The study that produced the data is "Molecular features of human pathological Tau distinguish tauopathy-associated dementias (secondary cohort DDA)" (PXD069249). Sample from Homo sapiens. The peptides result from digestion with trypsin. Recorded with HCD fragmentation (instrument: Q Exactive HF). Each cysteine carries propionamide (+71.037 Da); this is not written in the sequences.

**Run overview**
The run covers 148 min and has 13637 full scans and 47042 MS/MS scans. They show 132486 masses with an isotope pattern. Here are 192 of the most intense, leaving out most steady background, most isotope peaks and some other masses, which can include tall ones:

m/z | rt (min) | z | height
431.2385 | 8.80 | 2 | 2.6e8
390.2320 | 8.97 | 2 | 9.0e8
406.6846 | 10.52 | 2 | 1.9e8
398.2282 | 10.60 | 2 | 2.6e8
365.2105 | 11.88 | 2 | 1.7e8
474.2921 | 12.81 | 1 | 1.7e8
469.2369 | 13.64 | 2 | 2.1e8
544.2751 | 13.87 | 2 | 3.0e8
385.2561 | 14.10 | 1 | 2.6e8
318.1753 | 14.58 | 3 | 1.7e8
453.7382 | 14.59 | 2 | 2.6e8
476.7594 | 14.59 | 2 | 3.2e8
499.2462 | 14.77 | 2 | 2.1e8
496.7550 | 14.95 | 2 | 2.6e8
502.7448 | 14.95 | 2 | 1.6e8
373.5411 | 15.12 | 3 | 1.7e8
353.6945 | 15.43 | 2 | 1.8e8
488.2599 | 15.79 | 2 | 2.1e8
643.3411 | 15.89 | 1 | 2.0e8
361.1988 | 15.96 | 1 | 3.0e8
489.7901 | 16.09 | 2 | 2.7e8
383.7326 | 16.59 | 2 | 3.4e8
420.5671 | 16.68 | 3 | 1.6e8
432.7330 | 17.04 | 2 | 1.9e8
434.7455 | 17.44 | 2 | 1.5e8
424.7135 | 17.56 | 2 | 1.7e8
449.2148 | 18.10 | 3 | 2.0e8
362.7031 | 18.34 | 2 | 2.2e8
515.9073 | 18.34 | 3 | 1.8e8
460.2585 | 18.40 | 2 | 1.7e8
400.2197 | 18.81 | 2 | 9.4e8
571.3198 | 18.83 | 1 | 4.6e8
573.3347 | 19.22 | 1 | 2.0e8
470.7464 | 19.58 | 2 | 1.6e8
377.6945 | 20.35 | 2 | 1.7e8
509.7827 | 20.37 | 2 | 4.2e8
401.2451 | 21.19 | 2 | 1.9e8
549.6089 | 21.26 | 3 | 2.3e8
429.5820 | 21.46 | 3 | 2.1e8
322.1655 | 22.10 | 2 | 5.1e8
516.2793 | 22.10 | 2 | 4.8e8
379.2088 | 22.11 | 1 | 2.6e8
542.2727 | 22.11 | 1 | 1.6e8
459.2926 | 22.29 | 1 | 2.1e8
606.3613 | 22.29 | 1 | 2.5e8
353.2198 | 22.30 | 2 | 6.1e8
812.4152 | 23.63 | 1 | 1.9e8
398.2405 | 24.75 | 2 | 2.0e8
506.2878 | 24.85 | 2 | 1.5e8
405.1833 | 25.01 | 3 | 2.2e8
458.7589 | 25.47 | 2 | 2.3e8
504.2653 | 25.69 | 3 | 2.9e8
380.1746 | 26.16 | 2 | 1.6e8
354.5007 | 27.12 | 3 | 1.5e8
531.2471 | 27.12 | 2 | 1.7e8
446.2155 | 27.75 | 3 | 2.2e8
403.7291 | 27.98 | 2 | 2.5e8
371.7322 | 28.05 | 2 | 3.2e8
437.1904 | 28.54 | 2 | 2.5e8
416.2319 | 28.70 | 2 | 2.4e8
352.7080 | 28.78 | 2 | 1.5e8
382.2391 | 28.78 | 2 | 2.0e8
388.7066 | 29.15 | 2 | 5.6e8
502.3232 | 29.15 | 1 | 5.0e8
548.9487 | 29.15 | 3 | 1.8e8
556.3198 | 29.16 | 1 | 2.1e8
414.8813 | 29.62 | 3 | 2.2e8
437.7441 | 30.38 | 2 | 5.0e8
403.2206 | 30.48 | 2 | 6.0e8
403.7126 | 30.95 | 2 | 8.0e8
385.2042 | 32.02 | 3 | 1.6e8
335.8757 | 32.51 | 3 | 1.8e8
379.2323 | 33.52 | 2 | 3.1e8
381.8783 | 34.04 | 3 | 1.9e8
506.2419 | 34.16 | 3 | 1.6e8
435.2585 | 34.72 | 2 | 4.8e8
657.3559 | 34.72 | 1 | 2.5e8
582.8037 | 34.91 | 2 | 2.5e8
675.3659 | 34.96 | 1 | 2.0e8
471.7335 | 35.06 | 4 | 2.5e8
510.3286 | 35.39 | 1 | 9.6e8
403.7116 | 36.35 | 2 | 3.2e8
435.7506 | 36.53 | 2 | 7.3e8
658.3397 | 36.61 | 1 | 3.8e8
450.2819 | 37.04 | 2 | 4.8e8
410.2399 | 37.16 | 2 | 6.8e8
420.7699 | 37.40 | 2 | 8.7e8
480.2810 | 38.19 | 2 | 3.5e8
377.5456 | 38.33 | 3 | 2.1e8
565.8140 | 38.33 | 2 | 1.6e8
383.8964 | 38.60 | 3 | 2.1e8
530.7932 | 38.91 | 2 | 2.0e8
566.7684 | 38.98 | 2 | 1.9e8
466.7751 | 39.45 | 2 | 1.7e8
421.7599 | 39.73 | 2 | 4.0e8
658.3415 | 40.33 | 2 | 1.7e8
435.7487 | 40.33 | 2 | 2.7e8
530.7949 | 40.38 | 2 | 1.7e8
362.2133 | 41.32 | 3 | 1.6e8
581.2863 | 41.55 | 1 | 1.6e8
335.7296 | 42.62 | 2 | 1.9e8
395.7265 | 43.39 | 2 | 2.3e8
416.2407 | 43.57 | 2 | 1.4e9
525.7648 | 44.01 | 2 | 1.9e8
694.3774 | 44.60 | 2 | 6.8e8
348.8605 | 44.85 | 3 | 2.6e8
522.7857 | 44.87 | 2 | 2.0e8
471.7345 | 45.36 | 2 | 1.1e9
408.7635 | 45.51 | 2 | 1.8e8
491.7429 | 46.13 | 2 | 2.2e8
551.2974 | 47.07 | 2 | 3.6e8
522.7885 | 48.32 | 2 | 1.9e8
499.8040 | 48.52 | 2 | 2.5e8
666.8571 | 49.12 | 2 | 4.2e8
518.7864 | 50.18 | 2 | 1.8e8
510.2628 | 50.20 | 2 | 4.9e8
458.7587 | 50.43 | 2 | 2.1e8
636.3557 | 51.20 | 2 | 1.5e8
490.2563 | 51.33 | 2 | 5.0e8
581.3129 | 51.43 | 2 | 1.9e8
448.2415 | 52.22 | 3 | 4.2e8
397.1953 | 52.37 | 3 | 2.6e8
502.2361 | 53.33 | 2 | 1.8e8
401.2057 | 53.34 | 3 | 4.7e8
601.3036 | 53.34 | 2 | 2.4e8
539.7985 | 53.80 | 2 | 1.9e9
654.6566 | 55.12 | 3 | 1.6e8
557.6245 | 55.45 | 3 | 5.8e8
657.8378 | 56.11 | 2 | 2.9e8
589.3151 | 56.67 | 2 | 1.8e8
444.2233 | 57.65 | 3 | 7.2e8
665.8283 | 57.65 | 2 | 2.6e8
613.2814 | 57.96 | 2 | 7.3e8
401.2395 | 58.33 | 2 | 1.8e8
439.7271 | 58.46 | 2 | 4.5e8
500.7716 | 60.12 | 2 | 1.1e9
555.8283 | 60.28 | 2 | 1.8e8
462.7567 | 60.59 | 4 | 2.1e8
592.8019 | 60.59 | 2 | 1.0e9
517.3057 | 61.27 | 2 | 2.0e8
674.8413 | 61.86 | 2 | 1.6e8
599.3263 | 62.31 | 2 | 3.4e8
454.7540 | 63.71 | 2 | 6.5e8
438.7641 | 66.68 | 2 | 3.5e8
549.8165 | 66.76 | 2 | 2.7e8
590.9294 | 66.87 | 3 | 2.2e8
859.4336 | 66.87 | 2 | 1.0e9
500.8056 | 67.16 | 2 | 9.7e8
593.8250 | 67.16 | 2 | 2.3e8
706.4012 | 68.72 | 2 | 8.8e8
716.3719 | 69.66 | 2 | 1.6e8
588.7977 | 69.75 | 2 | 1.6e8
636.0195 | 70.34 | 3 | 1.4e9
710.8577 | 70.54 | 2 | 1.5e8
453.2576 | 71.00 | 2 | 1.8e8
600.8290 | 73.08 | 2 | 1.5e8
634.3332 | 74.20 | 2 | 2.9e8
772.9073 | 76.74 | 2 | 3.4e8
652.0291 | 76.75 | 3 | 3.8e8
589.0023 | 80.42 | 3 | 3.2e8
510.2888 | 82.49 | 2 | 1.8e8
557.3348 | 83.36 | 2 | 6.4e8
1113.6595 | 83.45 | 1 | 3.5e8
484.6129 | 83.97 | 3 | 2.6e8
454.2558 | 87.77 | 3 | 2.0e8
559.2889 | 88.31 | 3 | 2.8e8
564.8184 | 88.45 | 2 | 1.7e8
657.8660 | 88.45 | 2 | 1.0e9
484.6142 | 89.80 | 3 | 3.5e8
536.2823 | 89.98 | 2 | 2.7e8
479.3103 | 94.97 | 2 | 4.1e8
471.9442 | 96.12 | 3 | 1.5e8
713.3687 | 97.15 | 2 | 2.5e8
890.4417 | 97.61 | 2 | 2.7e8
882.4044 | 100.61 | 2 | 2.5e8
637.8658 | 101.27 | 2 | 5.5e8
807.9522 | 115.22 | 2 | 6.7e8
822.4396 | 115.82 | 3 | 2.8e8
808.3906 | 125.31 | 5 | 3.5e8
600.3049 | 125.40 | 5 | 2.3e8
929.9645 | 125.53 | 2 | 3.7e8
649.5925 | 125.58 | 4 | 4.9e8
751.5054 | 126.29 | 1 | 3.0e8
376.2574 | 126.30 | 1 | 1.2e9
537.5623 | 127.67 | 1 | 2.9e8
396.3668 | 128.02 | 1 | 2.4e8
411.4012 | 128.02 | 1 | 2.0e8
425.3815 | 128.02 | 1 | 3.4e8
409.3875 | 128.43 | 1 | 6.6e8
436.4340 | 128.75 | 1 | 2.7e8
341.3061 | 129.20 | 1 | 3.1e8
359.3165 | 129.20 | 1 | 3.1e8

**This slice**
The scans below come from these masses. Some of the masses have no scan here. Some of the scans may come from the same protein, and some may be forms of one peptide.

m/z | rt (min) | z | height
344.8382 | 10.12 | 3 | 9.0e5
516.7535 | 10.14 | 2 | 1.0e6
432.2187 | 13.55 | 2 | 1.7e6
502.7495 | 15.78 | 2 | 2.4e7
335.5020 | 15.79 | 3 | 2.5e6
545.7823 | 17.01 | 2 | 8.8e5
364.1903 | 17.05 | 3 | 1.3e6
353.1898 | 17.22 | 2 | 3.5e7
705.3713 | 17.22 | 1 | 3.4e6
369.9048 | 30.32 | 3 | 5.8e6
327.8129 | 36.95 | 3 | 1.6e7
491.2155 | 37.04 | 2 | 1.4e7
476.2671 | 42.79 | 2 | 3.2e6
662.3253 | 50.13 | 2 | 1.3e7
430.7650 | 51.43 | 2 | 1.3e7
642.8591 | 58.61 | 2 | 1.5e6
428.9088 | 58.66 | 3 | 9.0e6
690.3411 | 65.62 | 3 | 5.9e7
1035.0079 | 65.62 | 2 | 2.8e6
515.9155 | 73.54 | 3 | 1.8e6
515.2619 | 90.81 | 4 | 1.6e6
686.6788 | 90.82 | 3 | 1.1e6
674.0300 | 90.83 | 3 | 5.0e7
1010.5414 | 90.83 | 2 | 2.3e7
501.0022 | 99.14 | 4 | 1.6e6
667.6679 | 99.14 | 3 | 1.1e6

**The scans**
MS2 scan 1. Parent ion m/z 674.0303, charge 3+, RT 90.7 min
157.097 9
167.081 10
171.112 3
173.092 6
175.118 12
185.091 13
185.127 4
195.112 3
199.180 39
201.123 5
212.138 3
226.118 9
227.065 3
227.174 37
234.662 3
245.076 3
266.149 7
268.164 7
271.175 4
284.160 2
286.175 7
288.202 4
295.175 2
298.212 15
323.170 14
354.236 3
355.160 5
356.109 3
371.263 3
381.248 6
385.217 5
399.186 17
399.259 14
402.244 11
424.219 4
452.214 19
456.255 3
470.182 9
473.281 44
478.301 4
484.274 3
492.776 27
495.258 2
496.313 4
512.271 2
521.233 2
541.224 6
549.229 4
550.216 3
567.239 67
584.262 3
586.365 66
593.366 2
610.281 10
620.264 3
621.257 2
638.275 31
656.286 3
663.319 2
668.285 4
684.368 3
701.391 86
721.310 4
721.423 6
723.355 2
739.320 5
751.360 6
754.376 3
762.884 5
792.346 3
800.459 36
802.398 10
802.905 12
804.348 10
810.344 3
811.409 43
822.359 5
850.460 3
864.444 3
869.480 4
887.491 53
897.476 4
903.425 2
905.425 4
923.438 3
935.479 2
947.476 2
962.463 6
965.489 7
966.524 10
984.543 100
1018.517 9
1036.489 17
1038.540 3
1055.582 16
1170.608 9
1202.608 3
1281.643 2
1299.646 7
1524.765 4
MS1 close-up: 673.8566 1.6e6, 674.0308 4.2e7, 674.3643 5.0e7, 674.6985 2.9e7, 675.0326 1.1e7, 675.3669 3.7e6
Possible identities:
1) ILATPPQEDAPSVDIANIR	almost certain, 99%
Peaks accounted for: 984.543 is y9 | 701.391 is y6 | 567.239 is PPQED internal | 586.365 is y5 | 887.491 is y8 | 473.281 is y4 | 811.409 is y15 2+ | 199.180 is a2 | 227.174 is b2 | 800.459 is y7 | 638.275 is PPQEDA internal | 492.776 is y9 2+ | 452.214 is PPQE internal | 399.186 is PSVD internal | 1055.582 is y10 | 298.212 is b3 | 323.170 is PPQ internal | 399.259 is b4 | 185.091 is PS internal | 175.118 is y1 | 802.905 is y15-H2O 2+ isotope | 402.244 is y3 | 167.081 is PS-H2O internal | 802.398 is y15-H2O 2+ | 1170.608 is y11 | 1018.517 is b10-H2O | 157.097 is PS-CO internal | 226.118 is PQ internal | 268.164 is LAT-H2O internal | 286.175 is LAT internal | 965.489 is b9 | 1299.646 is y12 | 266.149 is PSV-H2O internal | 381.248 is b4-H2O | 541.224 is PQEDA internal | 721.423 is b7 | 173.092 is AT internal | 385.217 is y3-NH3 | 355.160 is PQE internal | 762.884 is y14 2+ | 288.202 is y2 | 869.480 is y8-H2O | 478.301 is b5-H2O | 1524.765 is y14 | 496.313 is b5 | 271.175 is y2-NH3 | 424.219 is TPPQ internal | 185.127 is LA internal | 754.376 is y14-NH3 2+ | 195.112 is PP internal | 456.255 is y4-NH3 | 1202.608 is b12-H2O | 245.076 is ED internal | 227.065 is ED-H2O internal | 371.263 is a4 | 850.460 is b8 | 684.368 is y6-NH3 | 947.476 is b9-H2O | 284.160 is PSV internal | 593.366 is b6 | 512.271 is PSVDI internal | 1281.643 is y12-H2O

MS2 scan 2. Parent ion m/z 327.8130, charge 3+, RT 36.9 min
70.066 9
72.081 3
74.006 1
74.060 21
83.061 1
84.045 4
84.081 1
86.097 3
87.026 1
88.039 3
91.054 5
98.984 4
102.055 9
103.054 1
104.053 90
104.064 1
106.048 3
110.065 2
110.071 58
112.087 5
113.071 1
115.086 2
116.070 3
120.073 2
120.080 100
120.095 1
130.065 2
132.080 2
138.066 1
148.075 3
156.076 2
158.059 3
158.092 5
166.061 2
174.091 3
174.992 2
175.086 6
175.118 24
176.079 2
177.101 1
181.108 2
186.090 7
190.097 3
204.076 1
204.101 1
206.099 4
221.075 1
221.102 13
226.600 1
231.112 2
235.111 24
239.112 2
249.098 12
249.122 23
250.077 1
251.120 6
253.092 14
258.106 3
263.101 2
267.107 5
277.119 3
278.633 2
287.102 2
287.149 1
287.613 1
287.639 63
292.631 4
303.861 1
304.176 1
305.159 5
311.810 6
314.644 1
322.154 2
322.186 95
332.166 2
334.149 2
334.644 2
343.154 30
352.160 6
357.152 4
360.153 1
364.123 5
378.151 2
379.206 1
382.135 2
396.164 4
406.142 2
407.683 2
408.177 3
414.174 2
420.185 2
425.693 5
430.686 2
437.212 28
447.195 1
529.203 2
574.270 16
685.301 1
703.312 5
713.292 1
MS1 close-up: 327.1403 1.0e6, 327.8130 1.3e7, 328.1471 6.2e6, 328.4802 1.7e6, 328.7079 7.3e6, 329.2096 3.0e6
Possible identities:
1) MFEHDFR	almost certain, 99%
Peaks accounted for: 120.080 is imm. F | 322.186 is y2 | 104.053 is imm. M | 287.639 is y4 2+ | 110.071 is imm. H | 343.154 is y5-H2O 2+ | 437.212 is y3 | 175.118 is y1 | 249.122 is FE-CO internal | 574.270 is y4 | 253.092 is HD internal | 249.098 is EH-H2O internal | 102.055 is imm. E | 352.160 is y5 2+ | 251.120 is a2 | 364.123 is EHD-H2O internal | 158.092 is y1-NH3 | 425.693 is y6 2+ | 267.107 is EH internal | 703.312 is y5 | 112.087 is imm. R-NH3 | 305.159 is y2-NH3 | 84.045 is imm. E-H2O | 396.164 is FEH-H2O internal | 277.119 is FE internal | 88.039 is imm. D | 382.135 is EHD internal | 414.174 is FEH internal | 239.112 is EH-CO internal | 529.203 is FEHD internal | 420.185 is y3-NH3 | 263.101 is DF internal | 278.633 is y4-H2O 2+ | 685.301 is y5-H2O | 304.176 is y2-H2O

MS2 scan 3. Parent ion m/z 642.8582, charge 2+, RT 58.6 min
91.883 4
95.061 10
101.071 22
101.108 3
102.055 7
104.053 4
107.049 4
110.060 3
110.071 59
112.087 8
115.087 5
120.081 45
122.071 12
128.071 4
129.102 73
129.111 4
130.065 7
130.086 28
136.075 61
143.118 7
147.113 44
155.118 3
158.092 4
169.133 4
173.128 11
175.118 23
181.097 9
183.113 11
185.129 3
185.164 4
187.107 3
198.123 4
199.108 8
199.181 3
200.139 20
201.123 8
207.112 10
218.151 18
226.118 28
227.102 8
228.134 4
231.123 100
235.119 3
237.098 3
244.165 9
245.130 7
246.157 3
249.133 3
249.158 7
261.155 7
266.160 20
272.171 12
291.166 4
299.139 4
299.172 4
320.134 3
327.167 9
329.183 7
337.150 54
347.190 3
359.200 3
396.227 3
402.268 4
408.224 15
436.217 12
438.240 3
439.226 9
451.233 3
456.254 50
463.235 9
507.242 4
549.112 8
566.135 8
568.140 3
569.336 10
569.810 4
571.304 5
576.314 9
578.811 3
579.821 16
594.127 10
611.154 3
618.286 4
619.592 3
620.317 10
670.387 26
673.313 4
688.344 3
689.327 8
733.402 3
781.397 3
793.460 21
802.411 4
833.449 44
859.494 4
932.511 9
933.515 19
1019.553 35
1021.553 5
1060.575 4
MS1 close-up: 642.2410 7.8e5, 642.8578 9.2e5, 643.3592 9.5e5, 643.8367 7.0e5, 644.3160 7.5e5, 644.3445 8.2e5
Possible identities:
1) KHPEPFFALAK	almost certain, 99%
Peaks accounted for: 129.102 is y1-H2O | 110.071 is imm. H | 120.081 is imm. F | 147.113 is y1 | 1019.553 is y9 | 130.086 is y1-NH3 | 793.460 is y7 | 266.160 is b2 | 200.139 is y2-H2O | 218.151 is y2 | 576.314 is PFFAL internal | 463.235 is PFFA internal | 689.327 is PEPFFA internal | 201.123 is y2-NH3 | 102.055 is imm. E | 571.304 is b5-H2O | 402.268 is y4 | 569.810 is b10 2+ | 578.811 is y10 2+ | 249.133 is b2-NH3 | 101.108 is a1
Likely also present: EPQVYTLPPSR, charge 2, m/z 643.84; its peaks: 175.118 is y1 | 227.102 is b2 | 359.200 is y3 | 456.254 is y4 | 569.336 is y5 | 670.387 is y6 | 833.449 is y7 | 1060.575 is y9

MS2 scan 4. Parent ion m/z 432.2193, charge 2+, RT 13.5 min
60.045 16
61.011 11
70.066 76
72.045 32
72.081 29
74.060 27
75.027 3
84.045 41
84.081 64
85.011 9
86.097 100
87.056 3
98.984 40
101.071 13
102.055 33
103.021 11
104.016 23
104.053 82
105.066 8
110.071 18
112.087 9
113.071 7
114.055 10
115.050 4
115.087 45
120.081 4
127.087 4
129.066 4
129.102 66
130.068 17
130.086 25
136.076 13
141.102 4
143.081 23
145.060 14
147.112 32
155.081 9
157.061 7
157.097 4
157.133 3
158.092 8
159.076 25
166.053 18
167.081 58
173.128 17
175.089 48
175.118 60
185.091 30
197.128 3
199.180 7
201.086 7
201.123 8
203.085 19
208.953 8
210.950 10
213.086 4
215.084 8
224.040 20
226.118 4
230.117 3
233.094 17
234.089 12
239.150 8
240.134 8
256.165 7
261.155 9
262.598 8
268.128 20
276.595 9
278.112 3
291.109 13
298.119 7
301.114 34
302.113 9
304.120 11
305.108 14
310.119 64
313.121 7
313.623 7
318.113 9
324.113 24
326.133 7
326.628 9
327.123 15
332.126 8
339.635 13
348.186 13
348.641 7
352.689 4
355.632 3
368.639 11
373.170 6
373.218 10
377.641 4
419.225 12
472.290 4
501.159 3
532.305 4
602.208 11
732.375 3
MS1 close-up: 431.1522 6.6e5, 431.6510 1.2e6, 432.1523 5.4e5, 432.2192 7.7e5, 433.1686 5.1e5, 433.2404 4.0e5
Possible identities:
1) MAELASNK	highly likely, 90%
Peaks accounted for: 86.097 is imm. L/I | 104.053 is imm. M | 129.102 is y1-H2O | 84.081 is imm. K-NH3 | 175.089 is a2 | 84.045 is imm. E-H2O | 102.055 is imm. E | 147.112 is y1 | 130.086 is y1-NH3 | 203.085 is b2 | 60.045 is imm. S | 348.186 is y3 | 419.225 is y4 | 261.155 is y2 | 332.126 is b3 | 532.305 is y5 | 732.375 is y7 | 87.056 is imm. N

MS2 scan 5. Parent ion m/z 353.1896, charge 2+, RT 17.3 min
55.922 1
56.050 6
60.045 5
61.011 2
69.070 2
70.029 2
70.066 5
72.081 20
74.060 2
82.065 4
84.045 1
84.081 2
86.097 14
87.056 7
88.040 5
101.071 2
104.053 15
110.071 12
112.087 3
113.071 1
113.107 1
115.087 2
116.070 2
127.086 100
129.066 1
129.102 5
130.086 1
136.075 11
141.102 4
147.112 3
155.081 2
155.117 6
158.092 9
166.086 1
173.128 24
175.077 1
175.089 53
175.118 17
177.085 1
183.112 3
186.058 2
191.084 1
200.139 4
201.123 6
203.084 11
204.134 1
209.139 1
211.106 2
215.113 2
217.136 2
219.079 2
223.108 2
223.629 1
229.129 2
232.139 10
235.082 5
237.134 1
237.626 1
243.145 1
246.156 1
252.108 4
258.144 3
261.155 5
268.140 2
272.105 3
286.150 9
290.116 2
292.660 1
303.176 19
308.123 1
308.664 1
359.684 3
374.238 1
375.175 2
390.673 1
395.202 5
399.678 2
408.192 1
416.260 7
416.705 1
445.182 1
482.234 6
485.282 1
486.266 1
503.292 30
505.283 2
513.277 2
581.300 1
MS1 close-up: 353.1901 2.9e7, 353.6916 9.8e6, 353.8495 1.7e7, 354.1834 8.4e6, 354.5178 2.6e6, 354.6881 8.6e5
Possible identities:
1) AMSIGAR	almost certain, 99%
Peaks accounted for: 175.089 is a2 | 503.292 is y5 | 303.176 is y3 | 175.118 is y1 | 104.053 is imm. M | 86.097 is imm. L/I | 203.084 is b2 | 158.092 is y1-NH3 | 286.150 is y3-NH3 | 416.260 is y4 | 60.045 is imm. S | 272.105 is b3-H2O | 112.087 is imm. R-NH3 | 258.144 is SIG internal | 290.116 is b3 | 229.129 is y2-NH3 | 308.664 is y6-H2O 2+ | 246.156 is y2 | 486.266 is y5-NH3 | 485.282 is y5-H2O | 243.145 is y5-H2O 2+

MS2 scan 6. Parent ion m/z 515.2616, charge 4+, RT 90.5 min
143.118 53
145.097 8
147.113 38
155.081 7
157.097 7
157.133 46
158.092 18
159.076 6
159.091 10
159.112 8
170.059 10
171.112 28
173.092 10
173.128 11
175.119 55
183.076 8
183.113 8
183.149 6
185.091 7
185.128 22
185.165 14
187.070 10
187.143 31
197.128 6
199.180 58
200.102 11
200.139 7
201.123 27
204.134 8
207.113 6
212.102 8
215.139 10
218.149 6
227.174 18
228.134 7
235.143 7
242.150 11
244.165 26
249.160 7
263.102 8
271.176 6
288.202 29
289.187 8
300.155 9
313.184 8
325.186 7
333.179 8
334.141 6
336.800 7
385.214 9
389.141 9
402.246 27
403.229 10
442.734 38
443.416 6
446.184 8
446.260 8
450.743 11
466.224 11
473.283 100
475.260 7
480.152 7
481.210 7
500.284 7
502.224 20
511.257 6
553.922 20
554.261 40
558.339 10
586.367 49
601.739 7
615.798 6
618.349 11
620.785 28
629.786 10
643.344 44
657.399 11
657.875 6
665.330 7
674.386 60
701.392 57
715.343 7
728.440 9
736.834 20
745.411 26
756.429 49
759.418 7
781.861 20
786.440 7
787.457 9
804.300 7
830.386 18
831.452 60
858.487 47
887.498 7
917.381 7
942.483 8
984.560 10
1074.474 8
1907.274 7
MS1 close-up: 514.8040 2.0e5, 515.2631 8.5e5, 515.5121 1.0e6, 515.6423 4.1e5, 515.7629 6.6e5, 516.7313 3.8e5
Against scan 1, the neutral mass is about 37.95 Da heavier. Shared peaks include scan 1's y1, y2, y3, y4, y5, y6, y8 and y9. Shifted by that mass, divided by the ion's charge: scan 1's y14 2+ to 781.861, y15 2+ to 830.386.
Possible identities:
1) ILATPPQEDAPSVDIANIR + a potassium ion in place of a proton (+37.956 Da) (site open)	highly likely, 90%
Peaks accounted for: 473.283 is y4 | 199.180 is a2 | 701.392 is y6 | 175.119 is y1 | 586.367 is y5 | 288.202 is y2 | 402.246 is y3 | 781.861 is y14 2+ | 158.092 is y1-NH3 | 227.174 is b2 | 830.386 is y15 2+ | 984.560 is y9 | 385.214 is y3-NH3 | 300.155 is DIA internal | 1074.474 is b10 | 887.498 is y8 | 271.176 is y2-NH3

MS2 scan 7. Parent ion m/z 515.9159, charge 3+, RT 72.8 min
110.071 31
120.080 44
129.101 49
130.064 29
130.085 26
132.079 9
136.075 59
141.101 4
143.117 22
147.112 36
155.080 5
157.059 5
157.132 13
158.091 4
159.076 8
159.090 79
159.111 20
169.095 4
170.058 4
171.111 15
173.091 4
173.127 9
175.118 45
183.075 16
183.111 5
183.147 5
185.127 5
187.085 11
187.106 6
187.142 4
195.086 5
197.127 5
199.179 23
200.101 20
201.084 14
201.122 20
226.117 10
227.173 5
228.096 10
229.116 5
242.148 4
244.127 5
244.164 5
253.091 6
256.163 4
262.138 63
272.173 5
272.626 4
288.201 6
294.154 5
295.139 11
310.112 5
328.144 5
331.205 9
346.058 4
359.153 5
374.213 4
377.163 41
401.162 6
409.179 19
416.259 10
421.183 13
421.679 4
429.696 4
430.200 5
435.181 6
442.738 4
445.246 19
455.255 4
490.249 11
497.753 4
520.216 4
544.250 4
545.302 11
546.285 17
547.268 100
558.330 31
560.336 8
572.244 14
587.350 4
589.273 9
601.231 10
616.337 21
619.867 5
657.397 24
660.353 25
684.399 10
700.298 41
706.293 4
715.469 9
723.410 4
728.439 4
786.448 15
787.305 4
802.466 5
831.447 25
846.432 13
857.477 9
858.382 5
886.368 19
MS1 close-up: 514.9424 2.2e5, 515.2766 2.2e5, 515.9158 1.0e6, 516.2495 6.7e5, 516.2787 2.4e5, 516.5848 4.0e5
Possible identities:
1) VGHDYQWIGLN[Deamidated]DK	almost certain, 99%
Peaks accounted for: 547.268 is y5 | 159.090 is imm. W | 262.138 is y2 | 136.075 is imm. Y | 129.101 is a2 | 700.298 is b6 | 377.163 is y3 | 147.112 is y1 | 110.071 is imm. H | 130.085 is y1-NH3 | 660.353 is y6 | 143.117 is IG-CO internal | 201.122 is LN[Deamidated]-CO internal | 886.368 is b7 | 409.179 is b4 | 171.111 is IG internal | 572.244 is b5 | 846.432 is y7 | 490.249 is y4 | 253.091 is HD internal | 435.181 is b7-NH3 2+ | 401.162 is GLN[Deamidated]D internal | 244.127 is y2-H2O | 229.116 is LN[Deamidated] internal | 359.153 is y3-H2O | 195.086 is GH internal | 310.112 is GHD internal | 294.154 is b3 | 858.382 is a7 | 544.250 is a5

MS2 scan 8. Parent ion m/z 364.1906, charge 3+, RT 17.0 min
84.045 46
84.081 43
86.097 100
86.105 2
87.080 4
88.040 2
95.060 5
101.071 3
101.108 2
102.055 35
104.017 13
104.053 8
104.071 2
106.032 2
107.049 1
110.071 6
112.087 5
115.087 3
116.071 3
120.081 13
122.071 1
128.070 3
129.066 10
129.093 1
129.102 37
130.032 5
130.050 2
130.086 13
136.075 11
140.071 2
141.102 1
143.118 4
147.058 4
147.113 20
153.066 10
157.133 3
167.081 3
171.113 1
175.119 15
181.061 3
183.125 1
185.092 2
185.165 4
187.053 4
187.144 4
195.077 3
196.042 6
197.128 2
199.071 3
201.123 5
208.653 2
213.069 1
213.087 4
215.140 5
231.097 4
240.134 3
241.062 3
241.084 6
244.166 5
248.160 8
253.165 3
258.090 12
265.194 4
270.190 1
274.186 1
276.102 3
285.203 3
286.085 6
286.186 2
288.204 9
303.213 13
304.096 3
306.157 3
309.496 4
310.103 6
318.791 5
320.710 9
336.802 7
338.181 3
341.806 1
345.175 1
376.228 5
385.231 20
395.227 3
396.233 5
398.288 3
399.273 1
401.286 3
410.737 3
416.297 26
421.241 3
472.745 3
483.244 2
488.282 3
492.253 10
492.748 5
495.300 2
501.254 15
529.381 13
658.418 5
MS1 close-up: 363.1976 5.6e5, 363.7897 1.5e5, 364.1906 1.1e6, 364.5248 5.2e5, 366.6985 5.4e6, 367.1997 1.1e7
Possible identities:
1) ECEEIIRK	almost certain, 99%
Peaks accounted for: 86.097 is imm. L/I | 84.045 is imm. E-H2O | 84.081 is imm. K-NH3 | 129.102 is y1-H2O | 102.055 is a1 | 416.297 is y3 | 385.231 is y6-H2O 2+ | 147.113 is y1 | 303.213 is y2 | 529.381 is y4 | 130.086 is y1-NH3 | 320.710 is y5-H2O 2+ | 286.085 is b2-H2O | 112.087 is imm. R-NH3 | 658.418 is y5 | 265.194 is y4 2+ | 398.288 is y3-H2O | 276.102 is a2 | 304.096 is b2 | 285.203 is y2-H2O | 472.745 is y7-NH3 2+ | 101.108 is imm. K | 286.186 is y2-NH3 | 208.653 is y3 2+ | 399.273 is y3-NH3

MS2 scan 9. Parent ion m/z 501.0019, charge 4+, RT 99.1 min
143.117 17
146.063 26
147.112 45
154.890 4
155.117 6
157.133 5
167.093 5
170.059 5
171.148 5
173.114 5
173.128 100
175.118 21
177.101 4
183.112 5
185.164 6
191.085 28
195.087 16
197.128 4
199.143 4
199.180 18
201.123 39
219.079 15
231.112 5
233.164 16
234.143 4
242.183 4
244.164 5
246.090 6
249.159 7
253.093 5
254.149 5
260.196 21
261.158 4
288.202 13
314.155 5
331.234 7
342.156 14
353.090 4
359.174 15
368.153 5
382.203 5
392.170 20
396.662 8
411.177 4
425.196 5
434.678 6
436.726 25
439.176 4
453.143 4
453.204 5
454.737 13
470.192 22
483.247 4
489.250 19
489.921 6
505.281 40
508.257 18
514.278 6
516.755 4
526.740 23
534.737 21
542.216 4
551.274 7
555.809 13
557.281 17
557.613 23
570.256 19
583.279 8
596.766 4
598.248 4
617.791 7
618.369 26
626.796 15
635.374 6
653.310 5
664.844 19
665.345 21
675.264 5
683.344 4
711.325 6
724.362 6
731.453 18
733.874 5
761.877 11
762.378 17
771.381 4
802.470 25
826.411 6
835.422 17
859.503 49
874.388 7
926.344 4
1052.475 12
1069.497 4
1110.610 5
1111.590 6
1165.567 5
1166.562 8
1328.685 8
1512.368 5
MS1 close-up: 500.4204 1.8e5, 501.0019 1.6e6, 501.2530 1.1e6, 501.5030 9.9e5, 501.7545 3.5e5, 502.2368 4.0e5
Possible identities:
1) MSIFGHSMGGHGALICALK	almost certain, 99%
Peaks accounted for: 859.503 is y8 | 147.112 is y1 | 505.281 is y4 | 191.085 is a2 | 618.369 is y5 | 802.470 is y7 | 557.613 is y16 3+ isotope | 260.196 is y2 | 665.345 is y13 2+ isotope | 664.844 is y13 2+ | 489.250 is y14 3+ | 731.453 is y6 | 508.257 is y15 3+ | 762.378 is y15 2+ isotope | 557.281 is y16 3+ | 835.422 is y16 2+ | 359.174 is ICA internal | 219.079 is b2 | 342.156 is FGH internal | 555.809 is y11 2+ | 761.877 is y15 2+ | 1328.685 is y13 | 331.234 is y3 | 724.362 is y14-H2O 2+ | 246.090 is MGG internal | 826.411 is y16-H2O 2+ | 1110.610 is y11 | 314.155 is b3-H2O

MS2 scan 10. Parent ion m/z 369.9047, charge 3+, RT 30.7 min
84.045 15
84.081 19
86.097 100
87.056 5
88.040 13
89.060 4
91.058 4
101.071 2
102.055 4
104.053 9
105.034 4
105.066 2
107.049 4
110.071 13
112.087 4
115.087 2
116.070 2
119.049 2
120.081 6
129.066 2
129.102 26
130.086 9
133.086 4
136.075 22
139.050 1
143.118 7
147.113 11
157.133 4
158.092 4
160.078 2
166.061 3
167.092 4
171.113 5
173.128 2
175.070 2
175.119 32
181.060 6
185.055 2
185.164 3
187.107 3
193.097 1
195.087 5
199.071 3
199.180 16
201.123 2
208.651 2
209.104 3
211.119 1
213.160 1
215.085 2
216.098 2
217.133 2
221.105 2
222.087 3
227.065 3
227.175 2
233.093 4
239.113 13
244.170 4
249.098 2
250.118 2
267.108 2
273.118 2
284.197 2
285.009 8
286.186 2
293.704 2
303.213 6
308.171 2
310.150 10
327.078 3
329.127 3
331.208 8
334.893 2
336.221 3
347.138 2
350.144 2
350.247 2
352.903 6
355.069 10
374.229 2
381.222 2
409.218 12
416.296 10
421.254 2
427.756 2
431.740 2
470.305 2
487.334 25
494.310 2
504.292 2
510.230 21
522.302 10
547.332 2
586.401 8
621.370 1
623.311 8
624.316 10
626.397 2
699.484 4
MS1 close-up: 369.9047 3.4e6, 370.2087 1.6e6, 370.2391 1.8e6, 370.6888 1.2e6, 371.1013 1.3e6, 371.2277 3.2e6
Possible identities:
1) THAVLVALKR	almost certain, 99%
Peaks accounted for: 86.097 is imm. L/I | 175.119 is y1 | 487.334 is y4 | 84.081 is imm. K-NH3 | 110.071 is imm. H | 239.113 is b2 | 409.218 is b4 | 416.296 is y3 | 522.302 is b5 | 310.150 is b3 | 586.401 is y5 | 143.118 is AV-CO internal | 303.213 is y2 | 171.113 is AV internal | 244.170 is y4 2+ | 112.087 is imm. R-NH3 | 699.484 is y6 | 158.092 is y1-NH3 | 336.221 is y9 3+ | 185.164 is VL-CO internal | 209.104 is HA internal | 421.254 is HAVL internal | 286.186 is y2-NH3 | 350.247 is y6 2+ | 308.171 is HAV internal | 284.197 is AVL internal | 208.651 is y3 2+ | 381.222 is a4 | 221.105 is b2-H2O | 293.704 is y5 2+ | 504.292 is b5-H2O | 494.310 is a5 | 470.305 is y4-NH3 | 211.119 is a2 | 213.160 is VL internal | 621.370 is b6

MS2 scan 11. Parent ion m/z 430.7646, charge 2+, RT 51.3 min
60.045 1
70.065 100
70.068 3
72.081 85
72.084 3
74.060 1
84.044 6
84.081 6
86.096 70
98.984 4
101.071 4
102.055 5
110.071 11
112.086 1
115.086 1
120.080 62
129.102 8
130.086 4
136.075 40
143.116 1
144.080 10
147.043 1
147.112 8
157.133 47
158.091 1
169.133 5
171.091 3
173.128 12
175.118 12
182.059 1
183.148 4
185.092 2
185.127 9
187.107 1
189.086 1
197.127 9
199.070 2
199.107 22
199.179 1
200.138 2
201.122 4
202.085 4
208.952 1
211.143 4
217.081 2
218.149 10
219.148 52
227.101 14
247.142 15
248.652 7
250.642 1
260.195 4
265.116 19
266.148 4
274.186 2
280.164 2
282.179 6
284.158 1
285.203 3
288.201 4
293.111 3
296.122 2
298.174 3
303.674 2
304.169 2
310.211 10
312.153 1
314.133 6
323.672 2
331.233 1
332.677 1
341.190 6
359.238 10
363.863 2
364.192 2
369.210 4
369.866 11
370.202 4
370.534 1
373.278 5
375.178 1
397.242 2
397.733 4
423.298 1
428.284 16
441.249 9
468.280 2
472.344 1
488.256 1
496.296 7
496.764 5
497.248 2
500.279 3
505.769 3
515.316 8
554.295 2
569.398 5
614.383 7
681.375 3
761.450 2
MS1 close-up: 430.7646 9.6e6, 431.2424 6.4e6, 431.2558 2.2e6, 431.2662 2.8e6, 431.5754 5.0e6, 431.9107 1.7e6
Possible identities:
1) VFVSPLAK	almost certain, 99%
Peaks accounted for: 70.065 is imm. P | 72.081 is imm. V | 86.096 is imm. L/I | 120.080 is imm. F | 219.148 is a2 | 157.133 is LA-CO internal | 428.284 is y4 | 247.142 is b2 | 218.149 is y2 | 185.127 is LA internal | 147.112 is y1 | 515.316 is y5 | 129.102 is y1-H2O | 614.383 is y6 | 84.081 is imm. K-NH3 | 282.179 is PLA internal | 201.122 is y2-NH3 | 211.143 is PL internal | 130.086 is y1-NH3 | 183.148 is PL-CO internal | 369.210 is SPLA internal | 266.148 is VSP-H2O internal | 298.174 is SPL internal | 200.138 is y2-H2O | 280.164 is SPL-H2O internal | 397.242 is VSPL internal | 185.092 is SP internal | 761.450 is y7 | 331.233 is y3 | 187.107 is VS internal | 284.158 is VSP internal | 60.045 is imm. S

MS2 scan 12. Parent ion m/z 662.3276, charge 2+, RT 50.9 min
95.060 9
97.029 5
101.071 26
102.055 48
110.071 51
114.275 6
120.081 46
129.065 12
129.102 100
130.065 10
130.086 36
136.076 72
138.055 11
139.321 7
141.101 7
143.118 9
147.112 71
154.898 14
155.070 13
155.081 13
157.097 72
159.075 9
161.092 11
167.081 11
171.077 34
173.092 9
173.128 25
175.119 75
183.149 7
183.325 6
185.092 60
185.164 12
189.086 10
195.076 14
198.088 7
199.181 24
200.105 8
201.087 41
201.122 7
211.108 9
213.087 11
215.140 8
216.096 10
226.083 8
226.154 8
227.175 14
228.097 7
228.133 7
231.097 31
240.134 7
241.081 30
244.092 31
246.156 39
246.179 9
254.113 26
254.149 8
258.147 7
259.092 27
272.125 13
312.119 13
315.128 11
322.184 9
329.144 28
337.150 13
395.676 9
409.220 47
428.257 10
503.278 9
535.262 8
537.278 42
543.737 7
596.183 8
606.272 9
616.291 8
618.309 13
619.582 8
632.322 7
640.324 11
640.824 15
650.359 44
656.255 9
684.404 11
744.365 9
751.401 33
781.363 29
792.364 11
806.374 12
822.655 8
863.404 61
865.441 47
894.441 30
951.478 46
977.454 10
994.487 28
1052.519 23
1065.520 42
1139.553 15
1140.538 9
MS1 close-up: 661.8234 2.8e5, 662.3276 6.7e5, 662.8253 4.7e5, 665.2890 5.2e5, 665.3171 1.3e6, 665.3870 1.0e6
Possible identities:
1) SPSTGLYDNLEK	almost certain, 99%
Peaks accounted for: 129.102 is y1-H2O | 136.076 is imm. Y | 157.097 is a2 | 147.112 is y1 | 185.092 is b2 | 102.055 is imm. E | 951.478 is y8 | 130.086 is y1-NH3 | 894.441 is y7 | 781.363 is y6 | 254.113 is b3-H2O | 1052.519 is y9 | 1139.553 is y10 | 618.309 is y5 | 272.125 is b3 | 167.081 is b2-H2O | 503.278 is y4 | 258.147 is y2-H2O

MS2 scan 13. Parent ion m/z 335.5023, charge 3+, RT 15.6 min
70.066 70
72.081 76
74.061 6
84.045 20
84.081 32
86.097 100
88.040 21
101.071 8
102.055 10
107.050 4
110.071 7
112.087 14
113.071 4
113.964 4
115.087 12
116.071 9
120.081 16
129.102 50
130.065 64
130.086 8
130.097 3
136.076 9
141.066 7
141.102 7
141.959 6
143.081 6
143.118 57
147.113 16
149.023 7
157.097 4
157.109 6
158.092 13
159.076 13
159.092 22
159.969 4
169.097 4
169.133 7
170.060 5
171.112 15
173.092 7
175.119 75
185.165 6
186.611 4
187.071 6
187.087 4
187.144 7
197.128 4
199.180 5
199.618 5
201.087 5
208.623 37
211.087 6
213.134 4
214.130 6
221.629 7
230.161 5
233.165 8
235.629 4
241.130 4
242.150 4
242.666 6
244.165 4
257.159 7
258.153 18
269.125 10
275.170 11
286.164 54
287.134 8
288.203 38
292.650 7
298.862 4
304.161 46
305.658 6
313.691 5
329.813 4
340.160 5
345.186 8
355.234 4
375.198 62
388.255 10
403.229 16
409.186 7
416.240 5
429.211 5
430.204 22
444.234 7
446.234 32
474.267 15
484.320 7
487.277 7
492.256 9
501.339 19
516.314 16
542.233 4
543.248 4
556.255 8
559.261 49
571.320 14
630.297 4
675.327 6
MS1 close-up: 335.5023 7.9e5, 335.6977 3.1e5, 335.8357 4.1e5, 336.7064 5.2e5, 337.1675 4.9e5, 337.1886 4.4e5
Possible identities:
1) RTWDAAER	almost certain, 99%
Peaks accounted for: 175.119 is y1 | 375.198 is y3 | 559.261 is b4 | 304.161 is y2 | 446.234 is y4 | 159.092 is imm. W | 88.040 is imm. D | 84.045 is imm. E-H2O | 258.153 is b2 | 112.087 is imm. R-NH3 | 158.092 is y1-NH3 | 102.055 is imm. E | 287.134 is y2-NH3 | 444.234 is b3 | 157.109 is y1-H2O | 74.061 is imm. T | 230.161 is a2 | 429.211 is y4-NH3 | 416.240 is a3 | 542.233 is b4-NH3 | 241.130 is b2-NH3 | 543.248 is y5-H2O | 630.297 is b5

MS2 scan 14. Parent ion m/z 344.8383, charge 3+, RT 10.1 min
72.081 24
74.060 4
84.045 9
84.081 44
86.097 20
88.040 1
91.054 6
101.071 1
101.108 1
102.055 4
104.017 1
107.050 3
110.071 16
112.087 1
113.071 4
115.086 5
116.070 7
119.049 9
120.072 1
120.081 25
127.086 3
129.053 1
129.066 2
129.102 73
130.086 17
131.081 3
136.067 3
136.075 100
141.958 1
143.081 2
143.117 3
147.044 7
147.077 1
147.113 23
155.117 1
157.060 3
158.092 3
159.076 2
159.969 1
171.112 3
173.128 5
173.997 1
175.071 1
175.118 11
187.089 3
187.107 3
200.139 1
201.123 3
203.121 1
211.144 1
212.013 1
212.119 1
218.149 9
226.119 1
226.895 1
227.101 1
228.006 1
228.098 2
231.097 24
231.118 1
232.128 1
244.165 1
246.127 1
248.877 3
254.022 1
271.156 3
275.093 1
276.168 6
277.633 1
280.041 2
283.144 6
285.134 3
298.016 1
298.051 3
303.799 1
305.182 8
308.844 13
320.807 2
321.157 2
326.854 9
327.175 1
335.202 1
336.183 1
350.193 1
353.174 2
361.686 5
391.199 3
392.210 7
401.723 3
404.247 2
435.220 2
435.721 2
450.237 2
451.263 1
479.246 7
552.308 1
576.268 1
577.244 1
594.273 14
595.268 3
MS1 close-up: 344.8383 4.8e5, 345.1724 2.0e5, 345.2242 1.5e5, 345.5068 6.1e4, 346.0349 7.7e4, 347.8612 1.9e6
Possible identities:
1) YFKN[Deamidated]SSSAK	almost certain, 99%
Peaks accounted for: 136.075 is imm. Y | 129.102 is y1-H2O | 84.081 is imm. K-NH3 | 120.081 is imm. F | 147.113 is y1 | 130.086 is y1-NH3 | 594.273 is y6 | 218.149 is y2 | 305.182 is y3 | 479.246 is y5 | 392.210 is y4 | 283.144 is a2 | 361.686 is y7 2+ | 74.060 is y1 2+ | 391.199 is FKN[Deamidated] internal | 201.123 is y2-NH3 | 353.174 is y7-NH3 2+ | 435.721 is y8 2+ isotope | 435.220 is y8 2+ | 101.108 is imm. K | 277.633 is b4 2+ | 200.139 is y2-H2O | 231.118 is y5-H2O 2+ | 577.244 is y6-NH3

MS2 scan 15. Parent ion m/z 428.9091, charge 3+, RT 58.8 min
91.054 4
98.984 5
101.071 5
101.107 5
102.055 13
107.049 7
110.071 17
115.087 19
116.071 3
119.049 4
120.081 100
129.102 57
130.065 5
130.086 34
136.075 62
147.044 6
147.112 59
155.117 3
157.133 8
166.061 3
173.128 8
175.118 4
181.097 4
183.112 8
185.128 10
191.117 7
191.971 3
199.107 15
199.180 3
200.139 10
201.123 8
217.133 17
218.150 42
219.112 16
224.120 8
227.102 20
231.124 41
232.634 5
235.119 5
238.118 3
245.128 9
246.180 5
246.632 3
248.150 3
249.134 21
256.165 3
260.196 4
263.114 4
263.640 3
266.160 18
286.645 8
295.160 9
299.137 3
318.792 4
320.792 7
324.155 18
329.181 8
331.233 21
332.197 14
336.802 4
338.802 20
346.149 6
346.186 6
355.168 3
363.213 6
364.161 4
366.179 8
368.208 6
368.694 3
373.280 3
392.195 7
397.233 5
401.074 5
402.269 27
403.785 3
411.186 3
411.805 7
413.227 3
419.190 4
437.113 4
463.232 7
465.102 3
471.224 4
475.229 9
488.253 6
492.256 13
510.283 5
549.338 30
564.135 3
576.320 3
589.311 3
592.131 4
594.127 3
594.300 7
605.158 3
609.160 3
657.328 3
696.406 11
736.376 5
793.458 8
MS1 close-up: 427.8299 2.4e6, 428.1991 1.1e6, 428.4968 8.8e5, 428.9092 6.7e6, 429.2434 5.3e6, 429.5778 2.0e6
Same neutral mass as scan 3, in a different charge state and at about the same time. Shared peaks include scan 3's b2, y1, y2, y4 and y7.
Possible identities:
1) KHPEPFFALAK	almost certain, 99%
Peaks accounted for: 120.081 is imm. F | 147.112 is y1 | 129.102 is y1-H2O | 218.150 is y2 | 130.086 is y1-NH3 | 549.338 is y5 | 402.269 is y4 | 249.134 is b2-NH3 | 331.233 is y3 | 227.102 is PE internal | 324.155 is PEP internal | 266.160 is b2 | 110.071 is imm. H | 217.133 is PF-CO internal | 219.112 is FA internal | 199.107 is PE-CO internal | 332.197 is FAL internal | 492.256 is b4 | 102.055 is imm. E | 696.406 is y6 | 185.128 is AL internal | 200.139 is y2-H2O | 475.229 is b4-NH3 | 245.128 is PF internal | 295.160 is b5 2+ | 793.458 is y7 | 286.645 is b5-NH3 2+ | 201.123 is y2-NH3 | 366.179 is FFA internal | 157.133 is AL-CO internal | 191.117 is FA-CO internal | 392.195 is PFF internal | 463.232 is PFFA internal | 346.186 is b3-NH3 | 346.149 is HPE-H2O internal | 363.213 is b3 | 235.119 is HP internal | 510.283 is y9 2+ | 736.376 is b6 | 397.233 is y7 2+ | 101.107 is a1 | 471.224 is PEPF internal | 364.161 is HPE internal | 246.632 is b4 2+ | 256.165 is ALA internal | 238.118 is b4-NH3 2+ | 589.311 is b5 | 368.694 is b6 2+ | 248.150 is b2-H2O | 576.320 is PFFAL internal

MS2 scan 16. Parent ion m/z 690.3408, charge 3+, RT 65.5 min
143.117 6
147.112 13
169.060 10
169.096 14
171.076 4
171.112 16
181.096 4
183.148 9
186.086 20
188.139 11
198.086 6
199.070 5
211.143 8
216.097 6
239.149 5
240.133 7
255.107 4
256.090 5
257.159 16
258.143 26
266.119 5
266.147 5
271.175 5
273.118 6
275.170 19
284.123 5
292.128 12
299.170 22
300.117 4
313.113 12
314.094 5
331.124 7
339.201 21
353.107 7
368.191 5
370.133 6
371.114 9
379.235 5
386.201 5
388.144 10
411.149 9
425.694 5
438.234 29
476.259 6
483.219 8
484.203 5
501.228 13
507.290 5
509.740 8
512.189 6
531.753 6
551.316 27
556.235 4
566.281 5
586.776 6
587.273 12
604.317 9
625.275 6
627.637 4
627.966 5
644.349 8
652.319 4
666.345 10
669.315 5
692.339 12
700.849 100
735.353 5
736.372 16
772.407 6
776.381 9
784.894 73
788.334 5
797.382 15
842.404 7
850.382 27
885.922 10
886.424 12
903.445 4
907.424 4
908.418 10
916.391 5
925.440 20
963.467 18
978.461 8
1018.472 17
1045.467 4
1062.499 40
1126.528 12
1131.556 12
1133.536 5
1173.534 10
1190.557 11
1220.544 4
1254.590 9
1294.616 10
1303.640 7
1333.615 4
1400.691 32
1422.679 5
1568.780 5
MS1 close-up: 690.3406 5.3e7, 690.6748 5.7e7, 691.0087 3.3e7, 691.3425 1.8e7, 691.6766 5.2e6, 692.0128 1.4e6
Possible identities:
1) LGQSDPAPLQHQMDIYQK	almost certain, 99%
Peaks accounted for: 700.849 is y11 2+ | 784.894 is y13 2+ | 1062.499 is y8 | 1400.691 is y11 | 438.234 is y3 | 551.316 is y4 | 258.143 is y2-NH3 | 299.170 is b3 | 339.201 is PLQ internal | 186.086 is GQ internal | 925.440 is y7 | 275.170 is y2 | 257.159 is y2-H2O | 171.112 is b2 | 736.372 is y12 2+ | 797.382 is y6 | 169.096 is PA internal | 147.112 is y1 | 501.228 is b5 | 692.339 is y11-NH3 2+ | 886.424 is y15 2+ isotope | 313.113 is QSD-H2O internal | 292.128 is YQ internal | 587.273 is y9-NH3 2+ | 1190.557 is y9 | 666.345 is y5 | 908.418 is y7-NH3 | 388.144 is GQSD internal | 885.922 is y15 2+ | 1173.534 is y9-NH3 | 183.148 is PL-CO internal | 776.381 is y13-NH3 2+ | 604.317 is PLQHQ internal | 483.219 is b5-H2O | 644.349 is PAPLQH internal | 978.461 is y17 2+ | 211.143 is PL internal | 842.404 is y14 2+ | 331.124 is QSD internal | 1303.640 is y10 | 512.189 is HQMD internal | 273.118 is GQS internal | 216.097 is QS internal | 198.086 is QS-H2O internal | 476.259 is PLQH internal | 531.753 is y8 2+ | 586.776 is y9-H2O 2+ | 143.117 is a2 | 507.290 is PAPLQ internal | 386.201 is b4 | 484.203 is b5-NH3 | 271.175 is a3 | 735.353 is PLQHQM internal | 1568.780 is y13 | 368.191 is b4-H2O | 669.315 is b7 | 284.123 is DPA internal | 379.235 is PAPL internal | 266.147 is PAP internal | 1045.467 is y8-NH3 | 300.117 is SDP internal | 652.319 is y10 2+ | 255.107 is GQS-H2O internal | 907.424 is y7-H2O

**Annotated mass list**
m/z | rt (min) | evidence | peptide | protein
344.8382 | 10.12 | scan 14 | YFKN[Deamidated]SSSAK | VCAN
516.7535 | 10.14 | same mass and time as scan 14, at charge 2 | YFKN[Deamidated]SSSAK | VCAN
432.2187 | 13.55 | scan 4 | MAELASNK | SPTBN1
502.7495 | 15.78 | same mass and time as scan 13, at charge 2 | RTWDAAER | VCAN
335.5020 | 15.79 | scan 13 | RTWDAAER | VCAN
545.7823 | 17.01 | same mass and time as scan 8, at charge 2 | ECEEIIRK | FGB
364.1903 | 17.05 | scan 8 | ECEEIIRK | FGB
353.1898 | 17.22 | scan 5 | AMSIGAR | PSMA1
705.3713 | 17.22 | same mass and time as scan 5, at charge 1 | AMSIGAR | PSMA1
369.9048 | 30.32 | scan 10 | THAVLVALKR | PSMA1
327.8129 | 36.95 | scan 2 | MFEHDFR | VCAN
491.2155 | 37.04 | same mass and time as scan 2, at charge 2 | MFEHDFR | VCAN
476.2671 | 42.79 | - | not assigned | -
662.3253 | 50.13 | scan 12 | SPSTGLYDNLEK | SIRT2
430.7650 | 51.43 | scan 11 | VFVSPLAK | DLAT
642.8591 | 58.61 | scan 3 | KHPEPFFALAK | SIRT2
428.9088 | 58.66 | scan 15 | KHPEPFFALAK | SIRT2
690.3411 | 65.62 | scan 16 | LGQSDPAPLQHQMDIYQK | TKT
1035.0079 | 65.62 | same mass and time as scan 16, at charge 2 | LGQSDPAPLQHQMDIYQK | TKT
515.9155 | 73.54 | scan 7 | VGHDYQWIGLN[Deamidated]DK | VCAN
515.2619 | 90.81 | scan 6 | ILATPPQEDAPSVDIANIR with a potassium ion in place of a proton (+37.956 Da); the site is not settled | TKT
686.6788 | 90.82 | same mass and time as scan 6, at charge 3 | ILATPPQEDAPSVDIANIR with a potassium ion in place of a proton (+37.956 Da) (unlocalised) | TKT
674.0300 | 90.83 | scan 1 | ILATPPQEDAPSVDIANIR | TKT
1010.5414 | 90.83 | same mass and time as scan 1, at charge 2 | ILATPPQEDAPSVDIANIR | TKT
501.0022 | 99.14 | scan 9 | MSIFGHSMGGHGALICALK | ESD
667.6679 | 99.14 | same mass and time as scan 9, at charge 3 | MSIFGHSMGGHGALICALK | ESD

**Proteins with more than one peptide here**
- Scans 1, 6 and 16: 2 peptides of Transketolase (TKT, P29401). These scans cover residues 187-204 and 284-302 of its 623 residues.
- Scans 2, 7, 13 and 14: 4 peptides of Versican core protein (VCAN, P13611). These scans cover residues 3188-3195, 3219-3238 and 3366-3374 of its 3396 residues.
- Scans 3, 12 and 15: 2 peptides of NAD-dependent protein deacetylase sirtuin-2 (SIRT2, Q8IXJ6). These scans cover residues 98-109 and 126-136 of its 389 residues.
- Scans 5 and 10: 2 peptides of Proteasome subunit alpha type-1 (PSMA1, P25786). These scans cover residues 42-51 and 158-164 of its 263 residues.